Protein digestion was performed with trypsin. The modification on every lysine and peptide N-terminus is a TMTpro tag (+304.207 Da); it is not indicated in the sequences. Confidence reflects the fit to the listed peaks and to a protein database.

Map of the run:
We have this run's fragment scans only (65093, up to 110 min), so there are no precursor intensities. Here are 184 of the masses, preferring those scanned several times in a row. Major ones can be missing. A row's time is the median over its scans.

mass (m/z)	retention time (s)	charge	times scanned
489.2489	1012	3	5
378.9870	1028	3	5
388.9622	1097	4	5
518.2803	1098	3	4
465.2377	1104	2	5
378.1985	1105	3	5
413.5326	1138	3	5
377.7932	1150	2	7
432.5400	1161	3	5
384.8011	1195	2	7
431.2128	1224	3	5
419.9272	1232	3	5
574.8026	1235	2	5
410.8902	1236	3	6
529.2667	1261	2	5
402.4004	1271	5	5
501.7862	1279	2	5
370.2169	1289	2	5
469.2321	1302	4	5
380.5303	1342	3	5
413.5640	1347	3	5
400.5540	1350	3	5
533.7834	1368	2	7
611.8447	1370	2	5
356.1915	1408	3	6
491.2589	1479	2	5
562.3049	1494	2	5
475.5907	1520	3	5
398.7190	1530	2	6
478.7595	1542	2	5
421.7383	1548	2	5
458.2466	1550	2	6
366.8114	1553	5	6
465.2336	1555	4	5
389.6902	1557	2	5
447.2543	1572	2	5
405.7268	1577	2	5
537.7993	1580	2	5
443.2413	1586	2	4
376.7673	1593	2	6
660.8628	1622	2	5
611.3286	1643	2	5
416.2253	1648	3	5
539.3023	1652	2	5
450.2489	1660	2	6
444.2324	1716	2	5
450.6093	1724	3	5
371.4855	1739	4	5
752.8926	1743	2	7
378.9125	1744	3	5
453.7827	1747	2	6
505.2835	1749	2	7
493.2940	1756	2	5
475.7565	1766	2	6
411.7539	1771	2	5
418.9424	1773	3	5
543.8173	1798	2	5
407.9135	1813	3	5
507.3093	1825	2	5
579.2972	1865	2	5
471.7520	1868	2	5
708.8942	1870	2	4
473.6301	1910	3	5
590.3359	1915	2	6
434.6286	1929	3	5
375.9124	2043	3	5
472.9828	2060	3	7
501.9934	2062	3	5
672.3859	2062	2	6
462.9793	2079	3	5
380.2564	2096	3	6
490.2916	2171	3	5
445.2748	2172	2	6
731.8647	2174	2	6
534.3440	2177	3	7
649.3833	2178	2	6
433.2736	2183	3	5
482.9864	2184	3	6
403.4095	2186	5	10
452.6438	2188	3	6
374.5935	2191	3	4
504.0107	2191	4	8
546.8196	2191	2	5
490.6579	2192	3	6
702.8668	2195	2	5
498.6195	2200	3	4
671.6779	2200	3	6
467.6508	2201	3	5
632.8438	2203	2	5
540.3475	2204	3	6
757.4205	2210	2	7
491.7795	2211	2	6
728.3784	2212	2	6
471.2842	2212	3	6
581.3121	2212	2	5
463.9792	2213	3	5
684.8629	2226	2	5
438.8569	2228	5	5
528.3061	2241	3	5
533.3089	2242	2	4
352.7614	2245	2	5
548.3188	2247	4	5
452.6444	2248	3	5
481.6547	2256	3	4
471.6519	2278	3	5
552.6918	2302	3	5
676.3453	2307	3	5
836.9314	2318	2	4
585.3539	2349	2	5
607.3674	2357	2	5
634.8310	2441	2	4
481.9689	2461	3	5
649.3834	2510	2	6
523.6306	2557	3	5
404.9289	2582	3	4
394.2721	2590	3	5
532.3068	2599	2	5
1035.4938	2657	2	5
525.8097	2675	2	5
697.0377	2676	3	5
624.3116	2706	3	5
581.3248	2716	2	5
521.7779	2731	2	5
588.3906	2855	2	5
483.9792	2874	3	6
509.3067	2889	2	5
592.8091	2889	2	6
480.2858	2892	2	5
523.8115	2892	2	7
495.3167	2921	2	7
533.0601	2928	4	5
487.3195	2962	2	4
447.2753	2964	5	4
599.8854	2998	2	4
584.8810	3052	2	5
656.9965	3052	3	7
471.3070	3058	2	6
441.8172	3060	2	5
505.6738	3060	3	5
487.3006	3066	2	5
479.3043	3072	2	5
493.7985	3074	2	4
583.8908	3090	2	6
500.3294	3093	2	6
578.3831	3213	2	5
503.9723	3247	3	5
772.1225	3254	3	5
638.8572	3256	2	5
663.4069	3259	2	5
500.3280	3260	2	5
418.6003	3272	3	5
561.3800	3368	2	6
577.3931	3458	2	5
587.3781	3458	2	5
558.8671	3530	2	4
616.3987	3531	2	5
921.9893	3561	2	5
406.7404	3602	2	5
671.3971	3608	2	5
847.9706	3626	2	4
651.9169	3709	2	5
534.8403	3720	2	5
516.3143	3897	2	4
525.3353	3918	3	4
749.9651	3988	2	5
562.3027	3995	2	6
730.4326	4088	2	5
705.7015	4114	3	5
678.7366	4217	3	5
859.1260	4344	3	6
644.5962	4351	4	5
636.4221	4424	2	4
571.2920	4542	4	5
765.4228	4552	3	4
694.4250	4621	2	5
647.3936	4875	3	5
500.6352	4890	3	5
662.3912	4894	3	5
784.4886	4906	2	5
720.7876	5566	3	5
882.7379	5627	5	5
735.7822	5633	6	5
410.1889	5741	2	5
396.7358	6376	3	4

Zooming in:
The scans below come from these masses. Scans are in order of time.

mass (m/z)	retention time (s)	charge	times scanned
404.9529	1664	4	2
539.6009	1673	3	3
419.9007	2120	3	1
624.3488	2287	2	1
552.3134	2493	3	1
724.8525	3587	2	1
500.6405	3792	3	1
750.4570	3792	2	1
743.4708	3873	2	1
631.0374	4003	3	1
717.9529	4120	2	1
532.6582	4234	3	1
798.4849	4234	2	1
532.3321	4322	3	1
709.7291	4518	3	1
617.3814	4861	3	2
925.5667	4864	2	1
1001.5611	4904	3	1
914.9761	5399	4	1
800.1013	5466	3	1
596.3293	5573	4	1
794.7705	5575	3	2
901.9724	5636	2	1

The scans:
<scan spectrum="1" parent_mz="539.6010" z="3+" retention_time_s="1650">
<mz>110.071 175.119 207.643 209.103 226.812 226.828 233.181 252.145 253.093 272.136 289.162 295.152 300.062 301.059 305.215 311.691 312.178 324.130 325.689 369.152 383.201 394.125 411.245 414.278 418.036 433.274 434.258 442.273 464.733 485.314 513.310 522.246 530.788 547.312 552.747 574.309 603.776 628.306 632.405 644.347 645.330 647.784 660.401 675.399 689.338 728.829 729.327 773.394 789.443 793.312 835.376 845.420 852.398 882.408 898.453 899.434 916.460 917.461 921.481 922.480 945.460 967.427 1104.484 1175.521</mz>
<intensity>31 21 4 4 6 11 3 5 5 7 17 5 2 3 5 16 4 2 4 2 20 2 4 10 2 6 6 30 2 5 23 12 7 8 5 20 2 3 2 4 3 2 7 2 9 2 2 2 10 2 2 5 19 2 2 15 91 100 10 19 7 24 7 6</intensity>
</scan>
Top hit: HAHDYDYVHR
Confidence in the match: 99%
Alternatives: none
Assigned peaks: 175.119 (y1), 312.178 (y2), 411.245 (y3), 574.309 (y4), 689.338 (y5), 852.398 (y6), 967.427 (y7), 1104.484 (y8), 552.747 (y8(2+)), 1175.521 (y9), 442.273 (b1), 513.310 (b2), 325.689 (b3(2+)), 383.201 (b4(2+)), 464.733 (b5(2+)), 522.246 (b6(2+)), 603.776 (b7(2+)), 295.152 (y2-17), 835.376 (y6-17), 414.278 (a1), 485.314 (a2), 324.130 (internal AHD), 394.125 (internal DYD), 110.071 (imm. H), 305.215 (intact tag)

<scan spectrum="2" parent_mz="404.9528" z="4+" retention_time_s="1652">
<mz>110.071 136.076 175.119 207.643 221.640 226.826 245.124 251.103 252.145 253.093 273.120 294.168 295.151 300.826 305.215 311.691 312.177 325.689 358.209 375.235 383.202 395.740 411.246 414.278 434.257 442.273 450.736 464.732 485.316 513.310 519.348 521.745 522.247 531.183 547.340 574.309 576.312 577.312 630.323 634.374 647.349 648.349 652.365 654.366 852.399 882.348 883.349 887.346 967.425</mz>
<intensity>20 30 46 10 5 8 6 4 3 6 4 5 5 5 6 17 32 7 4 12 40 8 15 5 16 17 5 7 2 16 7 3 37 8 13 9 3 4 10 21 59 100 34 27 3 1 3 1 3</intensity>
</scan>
Same neutral mass as scan 1, in a different charge state and at about the same time. The peaks in common include that scan's b5(2+), b6(2+), y1, y2, y3, y4, y6 and y7.
Top hit: HAHDYDYVHR
Confidence in the match: 99%
Alternatives: none
Assigned peaks: 175.119 (y1), 312.177 (y2), 411.246 (y3), 574.309 (y4), 852.399 (y6), 967.425 (y7), 442.273 (b1), 221.640 (b1(2+)), 513.310 (b2), 325.689 (b3(2+)), 383.202 (b4(2+)), 464.732 (b5(2+)), 522.247 (b6(2+)), 294.168 (y2-18), 295.151 (y2-17), 414.278 (a1), 485.316 (a2), 253.093 (internal HD), 531.183 (internal HDYD), 110.071 (imm. H), 136.076 (imm. Y), 305.215 (intact tag)

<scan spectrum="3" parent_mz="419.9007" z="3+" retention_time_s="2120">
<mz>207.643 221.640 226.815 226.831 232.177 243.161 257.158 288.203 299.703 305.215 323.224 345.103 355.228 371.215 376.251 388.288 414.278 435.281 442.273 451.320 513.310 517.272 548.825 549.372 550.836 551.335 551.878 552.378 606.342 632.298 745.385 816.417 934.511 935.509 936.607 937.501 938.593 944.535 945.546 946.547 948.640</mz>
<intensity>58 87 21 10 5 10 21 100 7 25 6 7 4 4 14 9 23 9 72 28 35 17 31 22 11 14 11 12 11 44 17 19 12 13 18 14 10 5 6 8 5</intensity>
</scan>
Top hit: HALDNDIR
Confidence in the match: 99%
Alternatives: none
Assigned peaks: 288.203 (y2), 517.272 (y4), 632.298 (y5), 745.385 (y6), 816.417 (y7), 442.273 (b1), 221.640 (b1(2+)), 513.310 (b2), 257.158 (b2(2+)), 371.215 (b4(2+)), 414.278 (a1), 345.103 (internal DND), 305.215 (intact tag)

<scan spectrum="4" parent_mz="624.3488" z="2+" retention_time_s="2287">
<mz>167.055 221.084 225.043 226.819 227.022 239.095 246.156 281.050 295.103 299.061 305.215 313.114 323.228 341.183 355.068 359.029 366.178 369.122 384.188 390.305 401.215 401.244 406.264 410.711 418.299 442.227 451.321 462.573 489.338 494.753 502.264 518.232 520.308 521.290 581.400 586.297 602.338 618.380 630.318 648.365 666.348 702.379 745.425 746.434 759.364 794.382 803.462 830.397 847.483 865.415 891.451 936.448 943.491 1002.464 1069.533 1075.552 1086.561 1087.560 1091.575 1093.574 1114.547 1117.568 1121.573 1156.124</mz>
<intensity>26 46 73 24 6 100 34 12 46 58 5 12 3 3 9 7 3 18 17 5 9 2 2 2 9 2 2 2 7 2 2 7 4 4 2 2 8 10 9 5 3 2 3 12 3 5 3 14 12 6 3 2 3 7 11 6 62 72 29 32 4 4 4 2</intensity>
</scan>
Top hit: LAEQTPER
Confidence in the match: 90%
Alternatives: none
Assigned peaks: 401.215 (y3), 502.264 (y4), 630.318 (y5), 759.364 (y6), 830.397 (y7), 418.299 (b1), 489.338 (b2), 618.380 (b3), 746.434 (b4), 847.483 (b5), 384.188 (y3-17), 390.305 (a1), 305.215 (intact tag)
Further peaks fit a co-eluting peptide: TDAQNTAAYIGNGDR (3+), giving 518.232 (y5), 521.290 (b2), 794.382 (y7), 865.415 (y8), 936.448 (y9)

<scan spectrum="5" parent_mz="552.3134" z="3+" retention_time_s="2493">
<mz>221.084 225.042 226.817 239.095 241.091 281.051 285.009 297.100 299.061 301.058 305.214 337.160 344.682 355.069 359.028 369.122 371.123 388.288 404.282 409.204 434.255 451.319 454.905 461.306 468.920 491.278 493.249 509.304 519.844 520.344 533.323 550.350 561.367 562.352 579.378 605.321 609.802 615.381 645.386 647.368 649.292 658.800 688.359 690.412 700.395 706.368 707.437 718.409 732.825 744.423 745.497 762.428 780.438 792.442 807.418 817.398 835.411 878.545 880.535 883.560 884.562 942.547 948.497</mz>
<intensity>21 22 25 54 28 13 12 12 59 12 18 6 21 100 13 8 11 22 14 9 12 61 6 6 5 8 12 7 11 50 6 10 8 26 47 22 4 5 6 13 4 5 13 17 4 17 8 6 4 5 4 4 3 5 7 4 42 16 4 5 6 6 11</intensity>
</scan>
Top hit: Q[Deamidated]GNTELQQK
Confidence in the match: 98%
Alternatives: none
Assigned peaks: 451.319 (y1), 579.378 (y2), 707.437 (y3), 434.255 (b1), 491.278 (b2), 605.321 (b3), 706.368 (b4), 835.411 (b5), 948.497 (b6), 561.367 (y2-18), 562.352 (y2-17), 690.412 (y3-17), 688.359 (b4-18), 817.398 (b5-18), 807.418 (a5), 305.214 (intact tag)

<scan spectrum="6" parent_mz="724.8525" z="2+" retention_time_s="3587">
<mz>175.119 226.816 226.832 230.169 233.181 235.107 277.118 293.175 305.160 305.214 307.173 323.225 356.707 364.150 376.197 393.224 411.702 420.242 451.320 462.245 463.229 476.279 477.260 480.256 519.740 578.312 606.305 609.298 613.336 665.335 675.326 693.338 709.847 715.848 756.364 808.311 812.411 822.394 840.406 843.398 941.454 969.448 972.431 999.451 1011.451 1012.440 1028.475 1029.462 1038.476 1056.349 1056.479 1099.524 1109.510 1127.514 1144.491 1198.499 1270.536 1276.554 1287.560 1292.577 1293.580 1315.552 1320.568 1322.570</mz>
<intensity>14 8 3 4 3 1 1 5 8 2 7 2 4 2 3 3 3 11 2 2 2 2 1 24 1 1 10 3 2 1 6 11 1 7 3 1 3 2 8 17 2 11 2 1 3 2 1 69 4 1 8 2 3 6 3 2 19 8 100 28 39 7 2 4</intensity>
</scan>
Top hit: DGESFESAFR
Confidence in the match: 99%
Alternatives: none
Assigned peaks: 175.119 (y1), 393.224 (y3), 480.256 (y4), 609.298 (y5), 756.364 (y6), 843.398 (y7), 1029.462 (y9), 420.242 (b1), 477.260 (b2), 606.305 (b3), 693.338 (b4), 840.406 (b5), 969.448 (b6), 1056.479 (b7), 1127.514 (b8), 305.160 (y2-17), 376.197 (y3-17), 462.245 (y4-18), 463.229 (y4-17), 1011.451 (y9-18), 1012.440 (y9-17), 675.326 (b4-18), 822.394 (b5-18), 1038.476 (b7-18), 1109.510 (b8-18), 578.312 (a3), 812.411 (a5), 941.454 (a6), 1099.524 (a8), 715.848 (precursor-18(2+)), 235.107 (internal SF), 277.118 (internal FE), 364.150 (internal ESF), 305.214 (intact tag)

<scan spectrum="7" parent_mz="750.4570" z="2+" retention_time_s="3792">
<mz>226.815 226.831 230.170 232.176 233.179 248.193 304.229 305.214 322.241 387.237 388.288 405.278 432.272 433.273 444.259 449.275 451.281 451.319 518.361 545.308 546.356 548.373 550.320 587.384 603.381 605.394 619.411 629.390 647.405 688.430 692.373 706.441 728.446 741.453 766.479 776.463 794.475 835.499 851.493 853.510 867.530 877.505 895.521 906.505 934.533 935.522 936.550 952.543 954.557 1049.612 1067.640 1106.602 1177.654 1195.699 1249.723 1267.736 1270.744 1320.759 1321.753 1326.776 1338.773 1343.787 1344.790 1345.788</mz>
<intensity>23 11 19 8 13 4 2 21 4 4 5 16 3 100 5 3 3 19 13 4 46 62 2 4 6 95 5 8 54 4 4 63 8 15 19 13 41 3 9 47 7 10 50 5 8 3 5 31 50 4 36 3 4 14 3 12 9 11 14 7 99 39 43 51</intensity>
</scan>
Top hit: QLTFTGPK
Confidence in the match: 99%
Alternatives: none
Assigned peaks: 451.319 (y1), 548.373 (y2), 605.394 (y3), 706.441 (y4), 853.510 (y5), 954.557 (y6), 1067.640 (y7), 433.273 (b1), 546.356 (b2), 647.405 (b3), 794.475 (b4), 895.521 (b5), 952.543 (b6), 587.384 (y3-18), 688.430 (y4-18), 835.499 (y5-18), 936.550 (y6-18), 629.390 (b3-18), 776.463 (b4-18), 877.505 (b5-18), 934.533 (b6-18), 935.522 (b6-17), 405.278 (a1), 518.361 (a2), 619.411 (a3), 766.479 (a4), 867.530 (a5), 741.453 (precursor-18(2+)), 305.214 (intact tag)

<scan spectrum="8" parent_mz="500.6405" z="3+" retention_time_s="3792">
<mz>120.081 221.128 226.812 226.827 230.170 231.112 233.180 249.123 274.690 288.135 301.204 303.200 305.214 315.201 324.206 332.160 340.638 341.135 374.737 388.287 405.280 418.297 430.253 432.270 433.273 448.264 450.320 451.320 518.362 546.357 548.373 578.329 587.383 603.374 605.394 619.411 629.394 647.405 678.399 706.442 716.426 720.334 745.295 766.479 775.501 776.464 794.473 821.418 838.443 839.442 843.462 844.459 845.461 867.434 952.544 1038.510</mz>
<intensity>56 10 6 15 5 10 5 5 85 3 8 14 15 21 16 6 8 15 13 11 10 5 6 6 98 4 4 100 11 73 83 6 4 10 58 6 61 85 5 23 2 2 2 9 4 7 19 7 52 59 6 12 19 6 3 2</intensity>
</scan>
Same neutral mass as scan 7, in a different charge state and at about the same time. Shared peaks include scan 7's b2, b3, b4, b6, y1, y2, y3 and y4.
Top hit: QLTFTGPK
Confidence in the match: 99%
Alternatives: none
Assigned peaks: 451.320 (y1), 548.373 (y2), 274.690 (y2(2+)), 605.394 (y3), 303.200 (y3(2+)), 706.442 (y4), 433.273 (b1), 546.357 (b2), 647.405 (b3), 794.473 (b4), 952.544 (b6), 587.383 (y3-18), 629.394 (b3-18), 776.464 (b4-18), 405.280 (a1), 518.362 (a2), 619.411 (a3), 766.479 (a4), 221.128 (internal TF-28), 231.112 (internal TF-18), 249.123 (internal TF), 120.081 (imm. F), 305.214 (intact tag)

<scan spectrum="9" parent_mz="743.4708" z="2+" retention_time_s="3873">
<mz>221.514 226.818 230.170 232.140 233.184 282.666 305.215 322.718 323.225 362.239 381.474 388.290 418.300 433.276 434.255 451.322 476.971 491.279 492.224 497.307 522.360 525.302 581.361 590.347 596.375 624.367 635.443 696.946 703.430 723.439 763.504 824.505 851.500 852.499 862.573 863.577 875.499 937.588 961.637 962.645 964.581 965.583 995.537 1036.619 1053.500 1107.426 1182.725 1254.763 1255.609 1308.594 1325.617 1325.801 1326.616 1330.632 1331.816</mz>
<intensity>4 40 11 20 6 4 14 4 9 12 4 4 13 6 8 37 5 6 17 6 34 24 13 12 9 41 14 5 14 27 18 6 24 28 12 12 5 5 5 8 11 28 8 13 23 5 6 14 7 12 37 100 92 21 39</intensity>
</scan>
Top hit: GYVVQIAK
Confidence in the match: 99%
Alternatives: none
Assigned peaks: 451.322 (y1), 522.360 (y2), 635.443 (y3), 763.504 (y4), 862.573 (y5), 961.637 (y6), 362.239 (b1), 525.302 (b2), 624.367 (b3), 723.439 (b4), 851.500 (b5), 964.581 (b6), 497.307 (a2), 596.375 (a3), 305.215 (intact tag), 863.577 (y5+i)
Further peaks fit a co-eluting peptide: EGVLYEMEGR (2+), giving 232.140 (y2), 491.279 (b2), 492.224 (y4), 590.347 (b3), 703.430 (b4), 995.537 (b6)

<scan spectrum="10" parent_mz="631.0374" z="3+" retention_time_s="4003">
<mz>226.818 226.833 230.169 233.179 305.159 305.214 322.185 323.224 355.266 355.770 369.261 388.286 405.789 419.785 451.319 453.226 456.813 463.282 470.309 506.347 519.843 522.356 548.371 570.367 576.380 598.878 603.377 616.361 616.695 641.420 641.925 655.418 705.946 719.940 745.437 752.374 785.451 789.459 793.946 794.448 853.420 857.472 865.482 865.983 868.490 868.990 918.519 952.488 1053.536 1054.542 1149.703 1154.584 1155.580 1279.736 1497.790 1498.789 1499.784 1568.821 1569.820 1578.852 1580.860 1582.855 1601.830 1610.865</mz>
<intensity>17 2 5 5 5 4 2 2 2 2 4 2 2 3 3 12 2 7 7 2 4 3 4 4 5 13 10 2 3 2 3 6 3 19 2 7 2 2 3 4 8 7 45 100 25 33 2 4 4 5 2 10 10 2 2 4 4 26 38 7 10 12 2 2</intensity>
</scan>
Top hit: KTTVTGIEMFR
Confidence in the match: 99%
Alternatives: none
Assigned peaks: 322.185 (y2), 453.226 (y3), 752.374 (y6), 853.420 (y7), 952.488 (y8), 1053.536 (y9), 1154.584 (y10), 369.261 (b1(2+)), 419.785 (b2(2+)), 470.309 (b3(2+)), 519.843 (b4(2+)), 570.367 (b5(2+)), 598.878 (b6(2+)), 655.418 (b7(2+)), 719.940 (b8(2+)), 305.159 (y2-17), 305.214 (intact tag), 1054.542 (y9+i), 1155.580 (y10+i)

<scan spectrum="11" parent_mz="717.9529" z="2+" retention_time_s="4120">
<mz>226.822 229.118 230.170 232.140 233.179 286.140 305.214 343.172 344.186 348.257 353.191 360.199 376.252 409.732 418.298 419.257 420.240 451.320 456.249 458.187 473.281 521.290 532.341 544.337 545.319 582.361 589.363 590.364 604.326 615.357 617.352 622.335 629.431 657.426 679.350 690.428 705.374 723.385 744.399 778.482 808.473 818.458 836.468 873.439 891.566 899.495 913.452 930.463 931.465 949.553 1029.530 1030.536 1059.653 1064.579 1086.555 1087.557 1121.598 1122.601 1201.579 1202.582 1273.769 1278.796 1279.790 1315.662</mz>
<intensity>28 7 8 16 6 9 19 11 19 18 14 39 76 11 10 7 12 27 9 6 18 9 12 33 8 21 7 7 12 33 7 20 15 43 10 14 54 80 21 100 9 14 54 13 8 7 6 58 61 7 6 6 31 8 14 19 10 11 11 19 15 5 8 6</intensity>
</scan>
Top hit: APAIPVMK
Confidence in the match: 95%
Alternatives: none
Assigned peaks: 451.320 (y1), 582.361 (y2), 778.482 (y4), 891.566 (y5), 1059.653 (y7), 376.252 (b1), 544.337 (b3), 657.426 (b4), 348.257 (a1), 629.431 (a4), 305.214 (intact tag)
Further peaks fit a co-eluting peptide: DTTTIIDGVGEEAAIQGR (3+), giving 232.140 (y2), 360.199 (y3), 473.281 (y4), 521.290 (b2), 615.357 (y6), 622.335 (b3), 723.385 (b4), 744.399 (y7), 836.468 (b5), 873.439 (y8), 930.463 (y9), 949.553 (b6), 1029.530 (y10), 1064.579 (b7), 1086.555 (y11), 1121.598 (b8), 1201.579 (y12)

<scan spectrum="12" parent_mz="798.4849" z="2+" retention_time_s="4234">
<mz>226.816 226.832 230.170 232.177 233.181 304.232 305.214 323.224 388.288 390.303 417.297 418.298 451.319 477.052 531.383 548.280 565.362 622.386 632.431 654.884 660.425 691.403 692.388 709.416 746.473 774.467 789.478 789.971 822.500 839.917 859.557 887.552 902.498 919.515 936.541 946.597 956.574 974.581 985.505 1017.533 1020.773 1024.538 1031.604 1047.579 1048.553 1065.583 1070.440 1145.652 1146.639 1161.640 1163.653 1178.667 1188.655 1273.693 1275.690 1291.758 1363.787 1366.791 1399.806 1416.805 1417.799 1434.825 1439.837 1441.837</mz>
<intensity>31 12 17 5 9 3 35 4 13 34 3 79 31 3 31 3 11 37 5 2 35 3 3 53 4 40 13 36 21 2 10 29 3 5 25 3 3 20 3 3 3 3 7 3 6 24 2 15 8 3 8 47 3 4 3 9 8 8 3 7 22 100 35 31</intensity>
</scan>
Top hit: ILENLSGNK
Confidence in the match: 99%
Alternatives: none
Assigned peaks: 451.319 (y1), 565.362 (y2), 622.386 (y3), 709.416 (y4), 822.500 (y5), 936.541 (y6), 1065.583 (y7), 1178.667 (y8), 418.298 (b1), 531.383 (b2), 660.425 (b3), 774.467 (b4), 887.552 (b5), 974.581 (b6), 1031.604 (b7), 1145.652 (b8), 691.403 (y4-18), 692.388 (y4-17), 919.515 (y6-17), 1047.579 (y7-18), 1048.553 (y7-17), 1161.640 (y8-17), 956.574 (b6-18), 390.303 (a1), 632.431 (a3), 746.473 (a4), 859.557 (a5), 789.478 (precursor-18(2+)), 789.971 (precursor-17(2+)), 305.214 (intact tag)

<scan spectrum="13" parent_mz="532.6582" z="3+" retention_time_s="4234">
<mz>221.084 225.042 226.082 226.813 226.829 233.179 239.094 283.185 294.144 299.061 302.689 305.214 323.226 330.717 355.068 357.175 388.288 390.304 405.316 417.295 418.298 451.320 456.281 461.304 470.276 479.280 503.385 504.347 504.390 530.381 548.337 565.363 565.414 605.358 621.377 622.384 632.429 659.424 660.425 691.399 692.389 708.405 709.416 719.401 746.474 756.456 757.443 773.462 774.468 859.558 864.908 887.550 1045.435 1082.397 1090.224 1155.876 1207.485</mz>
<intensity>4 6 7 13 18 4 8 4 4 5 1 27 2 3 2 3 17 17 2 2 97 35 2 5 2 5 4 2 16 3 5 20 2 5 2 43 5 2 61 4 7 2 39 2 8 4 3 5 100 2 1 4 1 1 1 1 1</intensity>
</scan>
Same neutral mass as scan 12, in a different charge state and at about the same time. The peaks in common include that scan's b1, b3, b4, b5, y1, y2, y3 and y4.
Top hit: ILENLSGNK
Confidence in the match: 99%
Alternatives: none
Assigned peaks: 451.320 (y1), 565.363 (y2), 283.185 (y2(2+)), 622.384 (y3), 709.416 (y4), 418.298 (b1), 660.425 (b3), 774.468 (b4), 887.550 (b5), 548.337 (y2-17), 605.358 (y3-17), 691.399 (y4-18), 692.389 (y4-17), 756.456 (b4-18), 757.443 (b4-17), 390.304 (a1), 503.385 (a2), 632.429 (a3), 746.474 (a4), 859.558 (a5), 357.175 (internal LEN), 305.214 (intact tag)

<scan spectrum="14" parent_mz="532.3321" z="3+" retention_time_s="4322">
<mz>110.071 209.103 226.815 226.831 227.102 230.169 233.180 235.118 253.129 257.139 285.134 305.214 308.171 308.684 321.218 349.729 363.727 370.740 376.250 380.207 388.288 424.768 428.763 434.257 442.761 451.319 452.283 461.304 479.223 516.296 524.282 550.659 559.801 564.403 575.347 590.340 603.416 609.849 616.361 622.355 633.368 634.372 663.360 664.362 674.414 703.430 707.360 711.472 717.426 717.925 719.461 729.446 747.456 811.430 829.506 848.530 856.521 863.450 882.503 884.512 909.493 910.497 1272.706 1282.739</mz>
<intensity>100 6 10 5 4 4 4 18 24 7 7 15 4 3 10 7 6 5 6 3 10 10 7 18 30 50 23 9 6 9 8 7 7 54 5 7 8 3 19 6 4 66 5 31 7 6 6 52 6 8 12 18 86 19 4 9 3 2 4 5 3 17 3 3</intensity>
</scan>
Top hit: EVTLHFLK
Confidence in the match: 99%
Alternatives: none
Assigned peaks: 451.319 (y1), 564.403 (y2), 711.472 (y3), 848.530 (y4), 424.768 (y4(2+)), 434.257 (b1), 634.372 (b3), 747.456 (b4), 884.512 (b5), 442.761 (b5(2+)), 516.296 (b6(2+)), 616.361 (b3-18), 729.446 (b4-18), 719.461 (a4), 856.521 (a5), 257.139 (internal HF-28), 285.134 (internal HF), 110.071 (imm. H), 305.214 (intact tag)

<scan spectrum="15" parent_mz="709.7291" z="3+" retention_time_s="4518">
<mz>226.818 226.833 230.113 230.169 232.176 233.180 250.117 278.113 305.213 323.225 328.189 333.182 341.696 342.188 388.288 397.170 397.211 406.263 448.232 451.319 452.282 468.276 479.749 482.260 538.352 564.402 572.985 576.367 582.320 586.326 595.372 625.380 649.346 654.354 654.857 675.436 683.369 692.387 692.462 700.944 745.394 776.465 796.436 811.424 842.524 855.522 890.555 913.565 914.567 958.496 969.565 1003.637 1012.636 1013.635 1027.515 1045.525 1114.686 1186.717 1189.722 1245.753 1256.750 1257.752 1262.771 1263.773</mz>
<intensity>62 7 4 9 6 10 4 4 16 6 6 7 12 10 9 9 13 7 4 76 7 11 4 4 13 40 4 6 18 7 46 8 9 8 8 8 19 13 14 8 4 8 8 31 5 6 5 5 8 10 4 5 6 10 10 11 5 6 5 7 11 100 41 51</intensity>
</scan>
Top hit: YNTQFSLNYQLK
Confidence in the match: 99%
Alternatives: none
Assigned peaks: 451.319 (y1), 564.402 (y2), 692.462 (y3), 855.522 (y4), 969.565 (y5), 468.276 (b1), 582.320 (b2), 683.369 (b3), 811.424 (b4), 958.496 (b5), 1045.525 (b6), 675.436 (y3-17), 1027.515 (b6-18), 305.213 (intact tag)

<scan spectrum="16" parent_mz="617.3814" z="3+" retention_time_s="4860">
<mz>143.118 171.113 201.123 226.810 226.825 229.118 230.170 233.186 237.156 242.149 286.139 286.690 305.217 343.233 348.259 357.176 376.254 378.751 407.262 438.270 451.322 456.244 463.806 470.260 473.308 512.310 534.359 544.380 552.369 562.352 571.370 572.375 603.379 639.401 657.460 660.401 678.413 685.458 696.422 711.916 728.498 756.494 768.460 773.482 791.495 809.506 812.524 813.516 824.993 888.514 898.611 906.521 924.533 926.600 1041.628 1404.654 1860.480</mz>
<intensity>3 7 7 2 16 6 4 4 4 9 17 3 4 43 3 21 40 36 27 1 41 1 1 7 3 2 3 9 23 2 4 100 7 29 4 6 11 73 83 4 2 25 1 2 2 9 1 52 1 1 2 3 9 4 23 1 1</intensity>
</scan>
Top hit: APVLAGLDIGSTK
Confidence in the match: 99%
Alternatives: none
Assigned peaks: 451.322 (y1), 552.369 (y2), 639.401 (y3), 696.422 (y4), 809.506 (y5), 924.533 (y6), 376.254 (b1), 473.308 (b2), 572.375 (b3), 685.458 (b4), 756.494 (b5), 813.516 (b6), 926.600 (b7), 1041.628 (b8), 534.359 (y2-18), 678.413 (y4-18), 791.495 (y5-18), 906.521 (y6-18), 348.259 (a1), 544.380 (a3), 657.460 (a4), 728.498 (a5), 898.611 (a7), 143.118 (internal GL-28), 171.113 (internal GL), 201.123 (internal LD-28), 229.118 (internal LD), 242.149 (internal LAG), 286.139 (internal GLD), 357.176 (internal AGLD), 438.270 (internal PVLAG), 305.217 (intact tag)

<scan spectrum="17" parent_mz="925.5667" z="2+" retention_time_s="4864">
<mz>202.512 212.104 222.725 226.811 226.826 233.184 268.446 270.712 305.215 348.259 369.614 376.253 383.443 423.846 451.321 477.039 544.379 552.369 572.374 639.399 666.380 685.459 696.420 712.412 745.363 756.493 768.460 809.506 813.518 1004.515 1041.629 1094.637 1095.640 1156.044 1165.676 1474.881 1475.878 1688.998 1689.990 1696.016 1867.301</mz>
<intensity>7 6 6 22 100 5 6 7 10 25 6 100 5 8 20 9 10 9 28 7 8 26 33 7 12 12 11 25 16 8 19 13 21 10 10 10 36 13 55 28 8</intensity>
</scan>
The same neutral mass as scan 16, in a different charge state and at about the same time. Recurring here: scan 16's b5, b6, b8, y1, y2, y3, y4 and y5.
Top hit: APVLAGLDIGSTK
Confidence in the match: 99%
Alternatives: none
Assigned peaks: 451.321 (y1), 552.369 (y2), 639.399 (y3), 696.420 (y4), 809.506 (y5), 1094.637 (y8), 1165.676 (y9), 1474.881 (y12), 376.253 (b1), 572.374 (b3), 685.459 (b4), 756.493 (b5), 813.518 (b6), 1041.629 (b8), 348.259 (a1), 544.379 (a3), 305.215 (intact tag)

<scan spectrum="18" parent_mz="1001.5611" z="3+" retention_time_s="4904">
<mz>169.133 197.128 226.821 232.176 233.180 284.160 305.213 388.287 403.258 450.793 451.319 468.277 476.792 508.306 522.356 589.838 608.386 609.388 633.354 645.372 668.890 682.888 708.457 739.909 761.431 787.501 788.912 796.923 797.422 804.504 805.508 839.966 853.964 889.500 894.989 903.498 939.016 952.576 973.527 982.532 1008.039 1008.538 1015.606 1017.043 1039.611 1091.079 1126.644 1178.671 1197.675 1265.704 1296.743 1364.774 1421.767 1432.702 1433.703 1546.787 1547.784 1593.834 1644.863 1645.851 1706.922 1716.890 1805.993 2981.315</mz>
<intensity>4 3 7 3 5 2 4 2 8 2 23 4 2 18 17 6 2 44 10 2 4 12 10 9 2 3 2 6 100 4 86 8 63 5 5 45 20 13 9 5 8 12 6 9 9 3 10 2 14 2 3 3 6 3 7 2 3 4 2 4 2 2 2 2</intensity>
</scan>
Top hit: YKDYSVNDLVASSFPVSAK
Confidence in the match: 99%
Alternatives: none
Assigned peaks: 451.319 (y1), 522.356 (y2), 609.388 (y3), 708.457 (y4), 805.508 (y5), 403.258 (y5(2+)), 952.576 (y6), 476.792 (y6(2+)), 1039.611 (y7), 1126.644 (y8), 1197.675 (y9), 1296.743 (y10), 468.277 (b1), 450.793 (b2(2+)), 1015.606 (b3), 508.306 (b3(2+)), 1178.671 (b4), 589.838 (b4(2+)), 1265.704 (b5), 633.354 (b5(2+)), 1364.774 (b6), 682.888 (b6(2+)), 739.909 (b7(2+)), 1593.834 (b8), 797.422 (b8(2+)), 1706.922 (b9), 853.964 (b9(2+)), 1805.993 (b10), 903.498 (b10(2+)), 939.016 (b11(2+)), 982.532 (b12(2+)), 787.501 (y5-18), 788.912 (b8-17(2+)), 894.989 (b10-17(2+)), 973.527 (b12-18(2+)), 1017.043 (b13-18(2+)), 1091.079 (b14-17(2+)), 169.133 (internal PV-28), 197.128 (internal PV), 284.160 (internal PVS), 305.213 (intact tag)

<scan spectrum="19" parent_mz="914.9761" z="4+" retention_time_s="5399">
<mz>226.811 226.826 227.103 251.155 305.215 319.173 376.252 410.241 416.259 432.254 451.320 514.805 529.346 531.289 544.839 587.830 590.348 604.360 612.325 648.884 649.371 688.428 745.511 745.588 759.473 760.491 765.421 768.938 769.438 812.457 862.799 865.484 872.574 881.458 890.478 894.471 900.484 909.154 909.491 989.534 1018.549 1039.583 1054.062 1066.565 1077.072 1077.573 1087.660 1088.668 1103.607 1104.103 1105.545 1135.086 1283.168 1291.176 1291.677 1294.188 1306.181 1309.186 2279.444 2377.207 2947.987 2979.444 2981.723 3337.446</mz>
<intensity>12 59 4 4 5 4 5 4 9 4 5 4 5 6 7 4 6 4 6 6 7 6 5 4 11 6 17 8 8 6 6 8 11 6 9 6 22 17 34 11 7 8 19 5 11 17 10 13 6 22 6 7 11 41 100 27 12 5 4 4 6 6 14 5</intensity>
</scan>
Top hit: GLNVMQNLLTAHPDVQAVFAQNDEM[Oxidation]ALGALR
Confidence in the match: 60%
Alternatives: none
Assigned peaks: 416.259 (y4), 529.346 (y5), 1105.545 (y10), 688.428 (b4), 1018.549 (b16(2+)), 1054.062 (b17(2+)), 1103.607 (b18(2+)), 812.457 (y8-64), 305.215 (intact tag)

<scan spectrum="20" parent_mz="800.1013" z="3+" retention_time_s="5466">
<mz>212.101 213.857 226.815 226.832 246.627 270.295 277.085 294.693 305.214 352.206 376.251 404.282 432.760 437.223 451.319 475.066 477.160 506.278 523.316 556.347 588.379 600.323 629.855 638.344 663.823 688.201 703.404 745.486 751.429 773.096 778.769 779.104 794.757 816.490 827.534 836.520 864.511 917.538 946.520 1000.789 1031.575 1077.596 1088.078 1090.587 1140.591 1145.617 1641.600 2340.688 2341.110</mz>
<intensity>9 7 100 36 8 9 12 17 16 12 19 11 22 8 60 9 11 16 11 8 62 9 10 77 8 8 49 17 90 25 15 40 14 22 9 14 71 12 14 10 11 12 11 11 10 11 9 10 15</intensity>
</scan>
Top hit: AFDIIM[Oxidation]ELNNTLDHK
Confidence in the match: 99%
Alternatives: none
Assigned peaks: 451.319 (y1), 588.379 (y2), 294.693 (y2(2+)), 703.404 (y3), 352.206 (y3(2+)), 816.490 (y4), 917.538 (y5), 1031.575 (y6), 1145.617 (y7), 629.855 (y8(2+)), 376.251 (b1), 523.316 (b2), 638.344 (b3), 751.429 (b4), 864.511 (b5), 1140.591 (b7), 836.520 (a5), 778.769 (precursor-64(3+)), 277.085 (internal M[Oxidation]E), 305.214 (intact tag), 779.104 (precursor-64(3+)+i)

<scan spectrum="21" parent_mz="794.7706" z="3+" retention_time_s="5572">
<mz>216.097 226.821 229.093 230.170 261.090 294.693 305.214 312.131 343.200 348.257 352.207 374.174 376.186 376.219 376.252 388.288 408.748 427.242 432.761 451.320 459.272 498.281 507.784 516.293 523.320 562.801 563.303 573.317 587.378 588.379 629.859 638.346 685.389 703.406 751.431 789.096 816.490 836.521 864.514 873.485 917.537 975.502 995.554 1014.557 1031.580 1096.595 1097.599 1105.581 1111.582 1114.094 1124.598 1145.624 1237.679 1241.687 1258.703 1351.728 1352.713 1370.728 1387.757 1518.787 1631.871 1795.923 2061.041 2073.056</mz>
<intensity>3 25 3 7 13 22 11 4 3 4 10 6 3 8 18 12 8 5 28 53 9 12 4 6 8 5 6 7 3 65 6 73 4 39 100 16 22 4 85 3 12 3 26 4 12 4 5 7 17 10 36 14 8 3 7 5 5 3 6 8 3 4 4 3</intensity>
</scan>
Relative to scan 20, the neutral mass is about 15.99 Da lighter. Shared peaks include scan 20's y2(2+), y3, y3(2+), y4, y5, y6, y7 and y8(2+). Shifted by that mass: that scan's b7 to 1124.598.
Top hit: AFDIIMELNNTLDHK
Confidence in the match: 99%
Alternatives: none
Assigned peaks: 451.320 (y1), 588.379 (y2), 294.693 (y2(2+)), 703.406 (y3), 352.207 (y3(2+)), 816.490 (y4), 408.748 (y4(2+)), 917.537 (y5), 459.272 (y5(2+)), 1031.580 (y6), 516.293 (y6(2+)), 1145.624 (y7), 573.317 (y7(2+)), 1258.703 (y8), 629.859 (y8(2+)), 1387.757 (y9), 1518.787 (y10), 1631.871 (y11), 376.252 (b1), 523.320 (b2), 638.346 (b3), 751.431 (b4), 864.514 (b5), 995.554 (b6), 1124.598 (b7), 1237.679 (b8), 1351.728 (b9), 685.389 (y3-18), 343.200 (y3-18(2+)), 1014.557 (y6-17), 507.784 (y6-17(2+)), 1241.687 (y8-17), 1370.728 (y9-17), 348.257 (a1), 836.521 (a5), 789.096 (precursor-17(3+)), 216.097 (internal NT), 229.093 (internal NN), 261.090 (internal ME), 374.174 (internal IME), 376.186 (internal FDI), 305.214 (intact tag)

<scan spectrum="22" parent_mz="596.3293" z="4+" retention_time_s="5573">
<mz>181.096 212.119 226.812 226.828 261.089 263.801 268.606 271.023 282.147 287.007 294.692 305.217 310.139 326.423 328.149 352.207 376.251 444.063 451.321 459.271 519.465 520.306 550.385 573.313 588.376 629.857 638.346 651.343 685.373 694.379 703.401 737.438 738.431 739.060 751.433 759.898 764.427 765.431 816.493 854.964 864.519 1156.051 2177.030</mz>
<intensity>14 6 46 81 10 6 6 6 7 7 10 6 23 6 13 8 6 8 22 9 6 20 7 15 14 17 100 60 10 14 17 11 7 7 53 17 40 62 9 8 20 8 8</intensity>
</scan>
Same neutral mass as scan 21, at another charge and at about the same time. The peaks in common include that scan's y2, y2(2+), y3, y3(2+), y4, y5(2+), y7(2+) and y8(2+).
Top hit: AFDIIMELNNTLDHK
Confidence in the match: 99%
Alternatives: none
Assigned peaks: 451.321 (y1), 588.376 (y2), 294.692 (y2(2+)), 703.401 (y3), 352.207 (y3(2+)), 816.493 (y4), 459.271 (y5(2+)), 573.313 (y7(2+)), 629.857 (y8(2+)), 694.379 (y9(2+)), 759.898 (y10(2+)), 376.251 (b1), 638.346 (b3), 751.433 (b4), 864.519 (b5), 685.373 (y9-18(2+)), 261.089 (internal ME), 305.217 (intact tag)

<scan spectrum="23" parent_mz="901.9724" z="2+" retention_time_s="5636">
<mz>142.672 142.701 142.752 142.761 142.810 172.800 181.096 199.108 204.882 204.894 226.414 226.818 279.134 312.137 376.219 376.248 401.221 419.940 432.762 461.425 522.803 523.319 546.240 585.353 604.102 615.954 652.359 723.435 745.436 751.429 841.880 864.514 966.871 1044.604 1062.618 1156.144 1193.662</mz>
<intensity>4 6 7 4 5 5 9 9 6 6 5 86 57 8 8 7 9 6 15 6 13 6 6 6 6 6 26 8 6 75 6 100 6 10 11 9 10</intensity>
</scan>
Top hit: AFEVLPTMVMTPY
Confidence in the match: 99%
Alternatives: none
Assigned peaks: 279.134 (y2), 376.248 (b1), 523.319 (b2), 652.359 (b3), 751.429 (b4), 864.514 (b5), 1062.618 (b7), 1193.662 (b8), 1044.604 (b7-18), 723.435 (a4), 181.096 (internal PT-18), 199.108 (internal PT)

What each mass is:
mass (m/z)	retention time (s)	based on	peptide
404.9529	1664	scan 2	HAHDYDYVHR
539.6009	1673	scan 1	HAHDYDYVHR
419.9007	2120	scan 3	HALDNDIR
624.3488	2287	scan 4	LAEQTPER
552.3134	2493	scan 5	Q[Deamidated]GNTELQQK
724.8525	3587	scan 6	DGESFESAFR
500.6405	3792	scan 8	QLTFTGPK
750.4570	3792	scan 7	QLTFTGPK
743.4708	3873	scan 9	GYVVQIAK
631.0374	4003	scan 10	KTTVTGIEMFR
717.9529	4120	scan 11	APAIPVMK
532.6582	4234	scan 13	ILENLSGNK
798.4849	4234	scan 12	ILENLSGNK
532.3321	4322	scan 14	EVTLHFLK
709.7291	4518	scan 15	YNTQFSLNYQLK
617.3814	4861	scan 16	APVLAGLDIGSTK
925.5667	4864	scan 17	APVLAGLDIGSTK
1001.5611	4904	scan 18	YKDYSVNDLVASSFPVSAK
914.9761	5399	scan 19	GLNVMQNLLTAHPDVQAVFAQNDEM[Oxidation]ALGALR (uncertain)
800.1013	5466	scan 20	AFDIIM[Oxidation]ELNNTLDHK
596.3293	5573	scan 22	AFDIIMELNNTLDHK
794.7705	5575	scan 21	AFDIIMELNNTLDHK
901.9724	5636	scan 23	AFEVLPTMVMTPY